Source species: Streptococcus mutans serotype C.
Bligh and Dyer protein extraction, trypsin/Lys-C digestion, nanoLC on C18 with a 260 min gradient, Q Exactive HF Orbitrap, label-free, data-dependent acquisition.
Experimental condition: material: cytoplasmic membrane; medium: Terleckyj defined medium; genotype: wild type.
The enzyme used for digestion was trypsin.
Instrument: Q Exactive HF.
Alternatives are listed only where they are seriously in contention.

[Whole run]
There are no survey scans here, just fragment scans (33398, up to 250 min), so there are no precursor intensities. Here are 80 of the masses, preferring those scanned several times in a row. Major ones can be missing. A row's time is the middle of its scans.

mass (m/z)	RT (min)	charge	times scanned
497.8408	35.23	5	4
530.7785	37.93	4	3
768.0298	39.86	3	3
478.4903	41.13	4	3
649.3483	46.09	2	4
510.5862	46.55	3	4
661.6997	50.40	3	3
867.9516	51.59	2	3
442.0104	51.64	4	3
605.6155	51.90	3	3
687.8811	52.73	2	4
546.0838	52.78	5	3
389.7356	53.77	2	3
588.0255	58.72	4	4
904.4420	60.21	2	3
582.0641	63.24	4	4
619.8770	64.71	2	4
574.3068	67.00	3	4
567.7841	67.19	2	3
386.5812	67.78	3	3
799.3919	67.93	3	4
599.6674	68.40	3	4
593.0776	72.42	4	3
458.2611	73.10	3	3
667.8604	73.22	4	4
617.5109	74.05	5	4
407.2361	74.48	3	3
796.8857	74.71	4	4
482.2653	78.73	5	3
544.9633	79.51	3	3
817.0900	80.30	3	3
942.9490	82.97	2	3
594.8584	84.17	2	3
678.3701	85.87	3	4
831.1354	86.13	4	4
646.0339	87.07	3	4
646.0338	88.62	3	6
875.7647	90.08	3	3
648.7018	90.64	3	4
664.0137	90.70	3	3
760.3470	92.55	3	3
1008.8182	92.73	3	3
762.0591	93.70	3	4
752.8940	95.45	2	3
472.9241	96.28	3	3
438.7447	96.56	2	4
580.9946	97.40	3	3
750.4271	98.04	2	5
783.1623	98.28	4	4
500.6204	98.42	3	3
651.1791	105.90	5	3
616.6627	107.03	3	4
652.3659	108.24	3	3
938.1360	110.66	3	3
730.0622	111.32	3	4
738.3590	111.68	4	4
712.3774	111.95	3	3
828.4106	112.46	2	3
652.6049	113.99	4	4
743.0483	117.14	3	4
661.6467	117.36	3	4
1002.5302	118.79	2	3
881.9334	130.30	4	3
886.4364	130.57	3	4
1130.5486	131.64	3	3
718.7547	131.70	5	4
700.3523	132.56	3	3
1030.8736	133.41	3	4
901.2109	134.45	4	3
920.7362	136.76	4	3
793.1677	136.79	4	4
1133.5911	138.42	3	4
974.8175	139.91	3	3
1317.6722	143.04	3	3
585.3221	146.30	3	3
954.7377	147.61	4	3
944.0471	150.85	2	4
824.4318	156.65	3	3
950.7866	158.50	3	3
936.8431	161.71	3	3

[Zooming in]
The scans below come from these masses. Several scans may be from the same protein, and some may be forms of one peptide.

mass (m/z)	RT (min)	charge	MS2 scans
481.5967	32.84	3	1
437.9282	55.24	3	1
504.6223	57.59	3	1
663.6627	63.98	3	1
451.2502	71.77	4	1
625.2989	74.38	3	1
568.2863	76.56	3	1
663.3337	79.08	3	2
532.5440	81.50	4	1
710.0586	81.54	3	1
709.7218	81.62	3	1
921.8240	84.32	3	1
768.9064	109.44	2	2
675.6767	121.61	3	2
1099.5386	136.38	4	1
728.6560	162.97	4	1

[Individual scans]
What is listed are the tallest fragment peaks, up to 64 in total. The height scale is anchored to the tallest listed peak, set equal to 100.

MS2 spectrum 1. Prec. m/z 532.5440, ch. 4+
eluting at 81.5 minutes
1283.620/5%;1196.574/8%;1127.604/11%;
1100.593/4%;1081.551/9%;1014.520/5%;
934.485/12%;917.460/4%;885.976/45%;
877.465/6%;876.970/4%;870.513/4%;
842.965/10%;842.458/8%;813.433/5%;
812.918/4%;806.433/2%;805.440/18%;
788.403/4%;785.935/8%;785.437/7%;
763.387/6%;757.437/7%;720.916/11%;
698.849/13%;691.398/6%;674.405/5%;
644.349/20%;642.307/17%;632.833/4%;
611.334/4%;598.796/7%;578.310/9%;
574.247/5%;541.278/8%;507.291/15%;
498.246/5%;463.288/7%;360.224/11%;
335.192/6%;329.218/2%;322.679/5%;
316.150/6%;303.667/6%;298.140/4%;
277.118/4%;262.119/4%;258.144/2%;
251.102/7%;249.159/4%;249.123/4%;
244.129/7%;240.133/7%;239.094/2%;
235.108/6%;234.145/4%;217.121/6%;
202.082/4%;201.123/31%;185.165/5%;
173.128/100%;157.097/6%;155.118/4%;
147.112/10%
Sequence: LSGVSNEAIRETLIHFGGVK
Confidence in the match: secure, 99%
Fragment assignments: 147.112 [y1], 157.097 [internal GV], 173.128 [a2], 201.123 [b2], 202.082 [internal SN], 240.133 [b3-H2O], 244.129 [internal SGV], 258.144 [b3], 262.119 [internal FGG], 322.679 [y6^2+], 360.224 [y4], 507.291 [y5], 644.349 [y6], 720.916 [y13^2+], 757.437 [y7], 785.437 [y14^2+], 785.935 [y14^2+ iso1], 842.458 [y15^2+], 842.965 [y15^2+ iso1], 870.513 [y8], 876.970 [y16-H2O^2+], 877.465 [y16-NH3^2+], 885.976 [y16^2+]
Probably co-isolated: SILSDFENLDKTSK/3 at m/z 532.94, with 234.145 [y2], 335.192 [y3], 463.288 [y4], 578.310 [y5], 691.398 [y6], 805.440 [y7], 934.485 [y8], 1081.551 [y9], 1196.574 [y10]

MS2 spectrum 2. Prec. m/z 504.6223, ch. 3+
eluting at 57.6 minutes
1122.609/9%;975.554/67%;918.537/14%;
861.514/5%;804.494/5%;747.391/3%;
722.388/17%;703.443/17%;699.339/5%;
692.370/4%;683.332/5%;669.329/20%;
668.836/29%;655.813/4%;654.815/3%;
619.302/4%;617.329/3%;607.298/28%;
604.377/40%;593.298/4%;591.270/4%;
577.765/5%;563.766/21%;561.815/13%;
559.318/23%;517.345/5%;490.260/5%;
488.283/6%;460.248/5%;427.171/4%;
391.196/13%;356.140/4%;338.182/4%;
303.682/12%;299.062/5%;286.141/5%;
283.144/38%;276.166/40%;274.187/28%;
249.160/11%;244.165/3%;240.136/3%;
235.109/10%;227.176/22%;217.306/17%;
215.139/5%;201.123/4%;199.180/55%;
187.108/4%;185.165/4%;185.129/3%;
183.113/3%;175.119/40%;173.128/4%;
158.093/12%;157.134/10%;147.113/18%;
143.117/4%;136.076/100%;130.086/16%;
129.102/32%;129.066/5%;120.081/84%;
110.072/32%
Sequence: LLYFGGGTVSTIKR
Confidence in the match: secure, 99%
Fragment assignments: 120.081 [imm. F], 136.076 [imm. Y], 158.093 [y1-NH3], 173.128 [internal TV-CO], 175.119 [y1], 183.113 [internal TV-H2O], 187.108 [internal VS], 199.180 [a2], 201.123 [internal TV], 215.139 [internal TI], 227.176 [b2], 488.283 [y10^2+], 517.345 [y4], 561.815 [y11^2+], 604.377 [y5], 703.443 [y6], 804.494 [y7], 861.514 [y8], 918.537 [y9], 975.554 [y10]

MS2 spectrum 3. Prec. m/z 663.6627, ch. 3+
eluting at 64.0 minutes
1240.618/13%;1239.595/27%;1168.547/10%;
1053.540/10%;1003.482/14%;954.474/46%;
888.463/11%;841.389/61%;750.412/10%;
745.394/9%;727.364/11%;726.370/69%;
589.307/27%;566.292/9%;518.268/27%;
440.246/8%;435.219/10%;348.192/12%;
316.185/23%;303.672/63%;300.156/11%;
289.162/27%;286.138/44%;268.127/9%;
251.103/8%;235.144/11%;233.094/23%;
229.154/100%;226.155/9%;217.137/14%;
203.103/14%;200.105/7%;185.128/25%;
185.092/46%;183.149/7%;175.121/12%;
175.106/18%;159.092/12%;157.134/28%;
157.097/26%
Sequence: TTTTTMIADVLN[Deamidated]HAGQSAR
Confidence in the match: secure, 99%
Fragment assignments: 157.134 [internal IA-CO], 175.106 [a2], 175.121 [y1], 185.092 [b2-H2O], 185.128 [internal IA], 203.103 [b2], 233.094 [internal TM], 286.138 [b3-H2O], 300.156 [internal IAD], 518.268 [y5], 589.307 [y6], 726.370 [y7], 727.364 [b14-H2O^2+], 841.389 [y8], 954.474 [y9], 1053.540 [y10], 1168.547 [y11], 1239.595 [y12]

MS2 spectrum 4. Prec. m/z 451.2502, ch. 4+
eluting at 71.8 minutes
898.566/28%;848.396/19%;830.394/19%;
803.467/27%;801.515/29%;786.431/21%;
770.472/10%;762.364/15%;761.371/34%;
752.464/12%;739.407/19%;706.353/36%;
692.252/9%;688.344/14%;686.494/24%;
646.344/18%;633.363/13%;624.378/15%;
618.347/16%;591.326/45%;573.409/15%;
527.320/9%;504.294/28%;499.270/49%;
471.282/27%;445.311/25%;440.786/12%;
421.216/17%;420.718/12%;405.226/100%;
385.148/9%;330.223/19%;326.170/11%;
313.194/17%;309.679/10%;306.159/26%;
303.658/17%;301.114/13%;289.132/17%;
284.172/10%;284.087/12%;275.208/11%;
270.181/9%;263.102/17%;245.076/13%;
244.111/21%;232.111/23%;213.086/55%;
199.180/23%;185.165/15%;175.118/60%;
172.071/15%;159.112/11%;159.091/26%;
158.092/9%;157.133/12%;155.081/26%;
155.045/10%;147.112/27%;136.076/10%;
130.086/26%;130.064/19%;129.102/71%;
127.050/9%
Sequence: GNEFDELVPDIKGLKK
Confidence in the match: probable, 90%
Fragment assignments: 129.102 [y1-H2O], 130.086 [y1-NH3], 147.112 [y1], 155.045 [b2-NH3], 172.071 [b2], 275.208 [y2], 284.087 [b3-NH3], 301.114 [b3], 440.786 [y8-H2O^2+], 445.311 [y4], 573.409 [y5], 686.494 [y6], 692.252 [b6], 801.515 [y7], 898.566 [y8]
Probably co-isolated: RVGWFDSVVMR/3 at m/z 451.23, with 175.118 [y1], 306.159 [y2], 405.226 [y3], 504.294 [y4], 591.326 [y5], 646.344 [b5], 706.353 [y6], 761.371 [b6]

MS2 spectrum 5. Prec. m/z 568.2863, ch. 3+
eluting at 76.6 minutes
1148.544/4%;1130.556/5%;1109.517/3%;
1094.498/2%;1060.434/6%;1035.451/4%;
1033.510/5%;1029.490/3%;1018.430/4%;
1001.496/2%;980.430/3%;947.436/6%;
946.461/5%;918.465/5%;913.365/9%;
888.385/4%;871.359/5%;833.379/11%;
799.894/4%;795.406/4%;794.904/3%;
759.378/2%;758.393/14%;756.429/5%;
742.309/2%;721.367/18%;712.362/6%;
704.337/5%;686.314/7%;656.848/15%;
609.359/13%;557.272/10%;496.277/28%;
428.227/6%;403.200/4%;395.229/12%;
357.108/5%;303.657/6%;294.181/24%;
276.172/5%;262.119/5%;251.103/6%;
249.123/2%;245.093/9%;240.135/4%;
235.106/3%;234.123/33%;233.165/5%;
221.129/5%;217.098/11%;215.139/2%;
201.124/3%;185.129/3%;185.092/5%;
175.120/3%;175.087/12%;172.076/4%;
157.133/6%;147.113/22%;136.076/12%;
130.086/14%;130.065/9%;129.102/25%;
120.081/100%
Sequence: NFEVRGDEFITTFK
Confidence in the match: secure, 99%
Fragment assignments: 120.081 [imm. F], 129.102 [y1-H2O], 130.086 [y1-NH3], 147.113 [y1], 215.139 [internal IT], 221.129 [internal TF-CO], 234.123 [a2], 245.093 [b2-NH3], 249.123 [internal TF], 262.119 [b2], 276.172 [y2-H2O], 294.181 [y2], 395.229 [y3], 428.227 [internal VRGD], 496.277 [y4], 609.359 [y5], 656.848 [y11^2+], 712.362 [y12-H2O^2+], 721.367 [y12^2+], 756.429 [y6], 794.904 [y13^2+], 795.406 [y13^2+ iso1], 1094.498 [b9]

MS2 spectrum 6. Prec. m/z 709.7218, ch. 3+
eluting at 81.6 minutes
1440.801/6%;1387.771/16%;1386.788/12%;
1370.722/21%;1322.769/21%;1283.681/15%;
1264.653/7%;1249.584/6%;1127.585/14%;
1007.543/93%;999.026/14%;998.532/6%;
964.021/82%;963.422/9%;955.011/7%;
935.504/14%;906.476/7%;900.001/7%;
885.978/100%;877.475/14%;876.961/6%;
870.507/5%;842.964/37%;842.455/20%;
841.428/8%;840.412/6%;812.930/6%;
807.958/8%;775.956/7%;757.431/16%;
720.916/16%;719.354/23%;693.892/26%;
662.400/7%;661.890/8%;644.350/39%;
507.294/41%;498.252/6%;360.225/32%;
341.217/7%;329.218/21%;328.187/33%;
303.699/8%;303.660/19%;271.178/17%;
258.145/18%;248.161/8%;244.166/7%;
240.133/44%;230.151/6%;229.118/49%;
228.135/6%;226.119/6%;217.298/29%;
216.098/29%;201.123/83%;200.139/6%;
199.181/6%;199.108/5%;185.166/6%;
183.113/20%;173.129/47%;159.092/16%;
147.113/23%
Same neutral mass as scan 1, at another charge and at about the same time. Shared peaks include scan 1's y4, y5, y6, y7, y8, y13^2+, y15^2+ and y16^2+.
Sequence: LSGVSNEAIRETLIHFGGVK
Confidence in the match: secure, 99%
Fragment assignments: 147.113 [y1], 173.129 [a2], 183.113 [b2-H2O], 201.123 [b2], 230.151 [a3], 240.133 [b3-H2O], 258.145 [b3], 360.225 [y4], 507.294 [y5], 644.350 [y6], 720.916 [y13^2+], 757.431 [y7], 842.455 [y15^2+], 842.964 [y15^2+ iso1], 870.507 [y8], 876.961 [y16-H2O^2+], 877.475 [y16-NH3^2+], 885.978 [y16^2+], 935.504 [y17^2+], 955.011 [y18-H2O^2+], 964.021 [y18^2+], 998.532 [y19-H2O^2+], 999.026 [y19-NH3^2+], 1007.543 [y19^2+], 1370.722 [b13]

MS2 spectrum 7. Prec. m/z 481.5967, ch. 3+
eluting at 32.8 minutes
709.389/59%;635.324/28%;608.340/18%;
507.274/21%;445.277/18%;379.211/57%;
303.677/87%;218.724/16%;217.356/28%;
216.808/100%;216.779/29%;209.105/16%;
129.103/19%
Sequence: HAAVQAGVTYLNAK
Confidence in the match: secure, 99%
Fragment assignments: 129.103 [y1-H2O], 209.105 [b2], 379.211 [b4], 445.277 [y4], 507.274 [b5], 608.340 [y5], 635.324 [b7], 709.389 [y6]

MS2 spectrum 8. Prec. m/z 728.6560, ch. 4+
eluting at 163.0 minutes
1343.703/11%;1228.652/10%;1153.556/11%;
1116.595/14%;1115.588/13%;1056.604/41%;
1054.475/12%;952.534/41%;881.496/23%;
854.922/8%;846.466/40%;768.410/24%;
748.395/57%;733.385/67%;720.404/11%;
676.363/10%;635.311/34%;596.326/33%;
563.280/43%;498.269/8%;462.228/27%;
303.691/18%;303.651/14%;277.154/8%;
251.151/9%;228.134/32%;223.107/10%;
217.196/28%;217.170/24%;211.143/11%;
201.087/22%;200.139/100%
Sequence: NIPVITEVELAYLISEAPIIGITGSNGK
Confidence in the match: probable, 90%
Fragment assignments: 200.139 [a2], 201.087 [internal EA], 211.143 [internal IP], 223.107 [y5-NH3^2+], 228.134 [b2], 277.154 [internal YL], 462.228 [y5], 563.280 [y6], 676.363 [y7], 733.385 [y8], 846.466 [y9], 1056.604 [y11], 1343.703 [y14]

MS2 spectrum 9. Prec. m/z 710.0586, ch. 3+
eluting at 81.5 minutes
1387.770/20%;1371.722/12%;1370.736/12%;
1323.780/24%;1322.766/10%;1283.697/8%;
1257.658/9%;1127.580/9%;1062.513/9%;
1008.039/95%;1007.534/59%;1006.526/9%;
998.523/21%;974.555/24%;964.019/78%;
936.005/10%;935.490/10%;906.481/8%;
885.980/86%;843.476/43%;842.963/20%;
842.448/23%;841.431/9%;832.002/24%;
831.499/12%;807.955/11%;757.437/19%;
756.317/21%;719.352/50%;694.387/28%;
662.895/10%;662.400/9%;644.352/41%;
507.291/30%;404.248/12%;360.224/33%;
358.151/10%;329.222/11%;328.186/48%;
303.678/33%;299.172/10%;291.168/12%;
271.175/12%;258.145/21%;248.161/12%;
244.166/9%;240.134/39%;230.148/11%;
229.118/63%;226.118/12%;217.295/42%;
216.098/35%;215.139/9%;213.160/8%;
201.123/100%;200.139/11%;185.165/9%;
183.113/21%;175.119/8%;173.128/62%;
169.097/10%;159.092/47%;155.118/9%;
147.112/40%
Sequence: LSGVSNEAIRETLIHFGGVK as its M+1 isotope
Confidence in the match: secure, 99%
Fragment assignments: 147.112 [y1], 173.128 [a2], 183.113 [b2-H2O], 201.123 [b2], 215.139 [internal TL], 230.148 [a3], 240.134 [b3-H2O], 258.145 [b3], 360.224 [y4], 507.291 [y5], 644.352 [y6], 757.437 [y7], 842.448 [y15^2+], 885.980 [y16^2+], 964.019 [y18^2+], 998.523 [y19-H2O^2+], 1007.534 [y19^2+], 1008.039 [y19^2+ iso1], 1257.658 [b12], 1370.736 [b13]

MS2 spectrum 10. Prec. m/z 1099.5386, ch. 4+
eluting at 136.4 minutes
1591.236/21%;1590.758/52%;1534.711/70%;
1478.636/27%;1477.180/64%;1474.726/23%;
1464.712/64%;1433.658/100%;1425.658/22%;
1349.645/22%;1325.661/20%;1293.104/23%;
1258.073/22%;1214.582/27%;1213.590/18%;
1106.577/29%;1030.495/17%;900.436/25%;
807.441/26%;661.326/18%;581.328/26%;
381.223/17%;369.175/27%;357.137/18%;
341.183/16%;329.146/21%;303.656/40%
Sequence: IAFQEASPGDVVLLSPANASWDMYKNFEVRGDEFITTFK as its M+2 isotope
Confidence in the match: uncertain, 45%
Alternatives: IAFQ[Deamidated]EASPGDVVLLSPANASWDMYKNFEVRGDEFITTFK as its M+1 isotope (outside chance, 5%); IAFQEASPGDVVLLSPANASWDMYKN[Deamidated]FEVRGDEFITTFK as its M+1 isotope (outside chance, 5%)
The 1 Da shift has two readings: isotope or deamidation.
Fragment assignments for the leading candidate: 357.137 [internal SPGD], 369.175 [internal PGDV], 581.328 [internal PGDVVL], 1213.590 [y19^2+], 1214.582 [b12], 1349.645 [y22^2+], 1433.658 [y24^2+], 1477.180 [y25^2+], 1590.758 [b29^2+]

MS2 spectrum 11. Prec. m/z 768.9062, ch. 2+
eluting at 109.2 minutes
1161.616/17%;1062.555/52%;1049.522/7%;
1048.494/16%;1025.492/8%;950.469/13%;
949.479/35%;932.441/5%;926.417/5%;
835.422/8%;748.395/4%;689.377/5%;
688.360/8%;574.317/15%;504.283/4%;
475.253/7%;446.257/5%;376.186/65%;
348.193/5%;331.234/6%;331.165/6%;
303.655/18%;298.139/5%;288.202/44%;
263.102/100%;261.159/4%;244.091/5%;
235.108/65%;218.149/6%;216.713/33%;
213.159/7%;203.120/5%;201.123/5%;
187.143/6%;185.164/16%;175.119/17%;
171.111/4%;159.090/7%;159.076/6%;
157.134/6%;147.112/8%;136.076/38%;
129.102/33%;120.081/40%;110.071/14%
Sequence: DFLVLNFNQDLAK
Confidence in the match: secure, 99%
Fragment assignments: 120.081 [imm. F], 129.102 [y1-H2O], 147.112 [y1], 185.164 [internal LV-CO], 201.123 [y2-NH3], 213.159 [internal LV], 218.149 [y2], 235.108 [a2], 244.091 [internal QD], 261.159 [internal FL], 263.102 [b2], 331.234 [y3], 348.193 [a3], 376.186 [b3], 446.257 [y4], 475.253 [b4], 574.317 [y5], 688.360 [y6], 835.422 [y7], 932.441 [y8-NH3], 949.479 [y8], 1062.555 [y9], 1161.616 [y10]

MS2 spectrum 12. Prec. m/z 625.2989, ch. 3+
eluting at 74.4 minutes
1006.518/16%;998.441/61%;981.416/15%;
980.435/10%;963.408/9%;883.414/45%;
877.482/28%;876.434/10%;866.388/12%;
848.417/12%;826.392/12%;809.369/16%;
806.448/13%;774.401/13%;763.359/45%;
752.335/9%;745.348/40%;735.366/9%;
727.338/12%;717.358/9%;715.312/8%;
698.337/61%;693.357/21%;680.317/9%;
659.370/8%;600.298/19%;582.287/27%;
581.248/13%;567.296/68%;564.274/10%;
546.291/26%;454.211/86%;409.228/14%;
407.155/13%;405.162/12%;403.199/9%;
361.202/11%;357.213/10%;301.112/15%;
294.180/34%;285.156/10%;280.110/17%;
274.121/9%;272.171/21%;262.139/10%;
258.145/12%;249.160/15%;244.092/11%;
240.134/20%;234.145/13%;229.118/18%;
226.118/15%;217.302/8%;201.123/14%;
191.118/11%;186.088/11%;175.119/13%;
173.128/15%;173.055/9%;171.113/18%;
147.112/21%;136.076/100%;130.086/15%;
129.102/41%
Sequence: EKVDGAYLDGQMLC[Carbamidomethyl]FK
Confidence in the match: secure, 99%
Fragment assignments: 129.102 [y1-H2O], 130.086 [y1-NH3], 136.076 [imm. Y], 147.112 [y1], 173.055 [internal DG], 186.088 [internal GQ], 201.123 [internal LD-CO], 229.118 [internal LD], 240.134 [b2-H2O], 244.092 [internal DGA], 258.145 [b2], 274.121 [internal LC[Carbamidomethyl]], 294.180 [y2], 301.112 [internal DGQ], 357.213 [b3], 405.162 [internal MLC[Carbamidomethyl]], 407.155 [internal DGAY], 454.211 [y3], 567.296 [y4], 582.287 [b6-H2O], 600.298 [b6], 698.337 [y5], 735.366 [a7], 745.348 [b7-H2O], 763.359 [b7], 809.369 [y6-NH3], 826.392 [y6], 866.388 [y7-NH3], 883.414 [y7], 980.435 [y8-H2O], 981.416 [y8-NH3], 998.441 [y8]

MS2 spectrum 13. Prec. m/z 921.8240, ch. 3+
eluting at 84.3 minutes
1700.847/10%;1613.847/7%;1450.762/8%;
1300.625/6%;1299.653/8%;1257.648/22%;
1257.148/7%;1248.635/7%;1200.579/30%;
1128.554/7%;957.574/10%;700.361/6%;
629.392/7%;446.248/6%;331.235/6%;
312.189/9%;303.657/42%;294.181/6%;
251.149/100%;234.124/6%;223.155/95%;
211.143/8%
Sequence: HLPLTLSMGISYGNANHSQIGQIALK
Confidence in the match: probable, 90%
Fragment assignments: 211.143 [internal LP], 223.155 [a2], 251.149 [b2], 294.181 [internal PLT-H2O], 312.189 [internal PLT], 331.235 [y3], 629.392 [y6], 957.574 [y9], 1248.635 [y24-NH3^2+], 1257.148 [y24^2+], 1450.762 [y14], 1613.847 [y15], 1700.847 [y16]

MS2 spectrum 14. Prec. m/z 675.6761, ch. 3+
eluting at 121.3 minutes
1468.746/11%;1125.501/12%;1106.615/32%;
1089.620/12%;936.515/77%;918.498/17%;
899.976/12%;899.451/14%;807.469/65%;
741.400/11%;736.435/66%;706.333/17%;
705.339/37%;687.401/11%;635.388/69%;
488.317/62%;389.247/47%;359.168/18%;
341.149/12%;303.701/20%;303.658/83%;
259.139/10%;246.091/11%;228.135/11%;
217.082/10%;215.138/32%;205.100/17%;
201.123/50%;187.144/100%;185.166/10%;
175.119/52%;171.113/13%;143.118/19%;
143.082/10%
Sequence: AADTMLNMAGIEATFVITR
Confidence in the match: secure, 99%
Fragment assignments: 143.082 [b2], 143.118 [internal GI-CO], 171.113 [internal GI], 175.119 [y1], 187.144 [internal IT-CO], 215.138 [internal IT], 217.082 [internal DT], 228.135 [internal LN], 246.091 [internal NM], 259.139 [y2-NH3], 341.149 [b4-H2O], 389.247 [y3], 488.317 [y4], 635.388 [y5], 736.435 [y6], 807.469 [y7], 918.498 [y8-H2O], 936.515 [y8], 1106.615 [y10]

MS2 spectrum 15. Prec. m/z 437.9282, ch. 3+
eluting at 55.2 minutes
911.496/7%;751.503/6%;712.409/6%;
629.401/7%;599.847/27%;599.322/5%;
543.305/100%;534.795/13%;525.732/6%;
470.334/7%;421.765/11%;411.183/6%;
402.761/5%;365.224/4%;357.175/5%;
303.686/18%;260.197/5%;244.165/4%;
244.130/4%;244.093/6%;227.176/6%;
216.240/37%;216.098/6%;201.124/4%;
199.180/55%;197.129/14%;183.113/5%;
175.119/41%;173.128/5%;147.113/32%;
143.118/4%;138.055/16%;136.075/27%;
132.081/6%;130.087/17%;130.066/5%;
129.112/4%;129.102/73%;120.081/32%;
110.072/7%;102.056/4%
Sequence: LINELILRGDR
Confidence in the match: probable, 85%
Fragment assignments: 102.056 [imm. E], 129.112 [imm. R], 175.119 [y1], 199.180 [a2], 216.098 [internal NE-CO], 227.176 [b2], 244.093 [internal NE], 357.175 [internal INE], 365.224 [y6^2+], 421.765 [y7^2+], 534.795 [y9-NH3^2+], 543.305 [y9^2+], 599.322 [y5-NH3], 599.847 [y10^2+], 712.409 [y6-NH3]

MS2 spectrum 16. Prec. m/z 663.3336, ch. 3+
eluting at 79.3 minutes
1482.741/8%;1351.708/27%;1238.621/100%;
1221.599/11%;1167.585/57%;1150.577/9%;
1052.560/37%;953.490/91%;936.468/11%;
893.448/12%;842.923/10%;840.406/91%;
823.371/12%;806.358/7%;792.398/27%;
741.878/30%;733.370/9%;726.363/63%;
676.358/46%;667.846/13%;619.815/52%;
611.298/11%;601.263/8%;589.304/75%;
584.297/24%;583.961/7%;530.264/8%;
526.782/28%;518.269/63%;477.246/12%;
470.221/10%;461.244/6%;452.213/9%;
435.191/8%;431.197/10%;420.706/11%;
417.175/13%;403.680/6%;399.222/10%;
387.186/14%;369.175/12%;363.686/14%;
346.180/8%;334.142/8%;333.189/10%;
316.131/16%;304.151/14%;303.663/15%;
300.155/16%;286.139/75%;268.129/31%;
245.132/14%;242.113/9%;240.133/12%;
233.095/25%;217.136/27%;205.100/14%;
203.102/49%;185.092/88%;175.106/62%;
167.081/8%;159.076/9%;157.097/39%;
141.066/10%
Relative to scan 3, this peptide measures about 0.99 Da lighter. The peaks in common include that scan's b2, y5, y6 and y7. Moved by the same mass: that scan's y8 to 840.406, y9 to 953.490, y10 to 1052.560, y11 to 1167.585, y12 to 1238.621.
Sequence: TTTTTMIADVLNHAGQSAR
Confidence in the match: secure, 99%
Fragment assignments: 141.066 [internal SA-H2O], 159.076 [internal SA], 175.106 [a2], 185.092 [b2-H2O], 203.102 [b2], 205.100 [internal TM-CO], 217.136 [internal MI-CO], 233.095 [internal TM], 245.132 [internal MI], 286.139 [b3-H2O], 300.155 [internal IAD], 304.151 [b3], 316.131 [internal TTM-H2O], 333.189 [y3], 334.142 [internal TTM], 346.180 [internal TMI], 363.686 [y7^2+], 387.186 [b4-H2O], 399.222 [internal IADV], 420.706 [y8^2+], 431.197 [internal MIAD], 435.191 [internal TTTM], 461.244 [y4], 477.246 [y9^2+], 518.269 [y5], 526.782 [y10^2+], 584.297 [y11^2+], 589.304 [y6], 611.298 [y12-NH3^2+], 619.815 [y12^2+], 667.846 [y13-NH3^2+], 676.358 [y13^2+], 726.363 [y7], 733.370 [y14-NH3^2+], 741.878 [y14^2+], 792.398 [y15^2+], 840.406 [y8], 842.923 [y16^2+], 893.448 [y17^2+], 936.468 [y9-NH3], 953.490 [y9], 1052.560 [y10], 1167.585 [y11], 1221.599 [y12-NH3], 1238.621 [y12], 1351.708 [y13], 1482.741 [y14]

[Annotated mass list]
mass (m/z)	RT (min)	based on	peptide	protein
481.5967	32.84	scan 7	HAAVQAGVTYLNAK	murD
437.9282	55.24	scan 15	LINELILRGDR	Cyclic-di-AMP phosphodiesterase (A0AAX1K1C2)
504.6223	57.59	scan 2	LLYFGGGTVSTIKR	Cyclic-di-AMP phosphodiesterase (A0AAX1K1C2)
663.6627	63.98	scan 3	TTTTTMIADVLN[Deamidated]HAGQSAR	murD
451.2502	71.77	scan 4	GNEFDELVPDIKGLKK	murD
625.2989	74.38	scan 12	EKVDGAYLDGQMLC[Carbamidomethyl]FK	murD
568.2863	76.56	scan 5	NFEVRGDEFITTFK	murD
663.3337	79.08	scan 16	TTTTTMIADVLNHAGQSAR	murD
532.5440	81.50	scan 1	LSGVSNEAIRETLIHFGGVK	murD
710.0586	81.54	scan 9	LSGVSNEAIRETLIHFGGVK as its M+1 isotope	murD
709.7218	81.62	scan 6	LSGVSNEAIRETLIHFGGVK	murD
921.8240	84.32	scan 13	HLPLTLSMGISYGNANHSQIGQIALK	Cyclic-di-AMP phosphodiesterase (A0AAX1K1C2)
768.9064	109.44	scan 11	DFLVLNFNQDLAK	murD
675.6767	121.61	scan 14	AADTMLNMAGIEATFVITR	Cyclic-di-AMP phosphodiesterase (A0AAX1K1C2)
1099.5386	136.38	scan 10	IAFQEASPGDVVLLSPANASWDMYKNFEVRGDEFITTFK as its M+2 isotope (only a guess)	murD, if the peptide is right
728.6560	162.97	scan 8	NIPVITEVELAYLISEAPIIGITGSNGK	murD

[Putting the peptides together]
- Scans 1, 3, 4, 5, 6, 7, 8, 9, 11, 12 and 16: 8 peptides of UDP-N-acetylmuramoylalanine--D-glutamate ligase (murD, Q8DVE3). These scans cover residues 96-142, 218-230, 247-262, 292-311, 359-374, 387-400 and 433-446 of its 451 residues. Scan 10 may belong here too.
- Scans 2, 13, 14 and 15: 4 peptides of Cyclic-di-AMP phosphodiesterase (IGS65_007480, A0AAX1K1C2). These scans cover residues 257-282, 306-319, 541-551 and 575-593 of its 657 residues.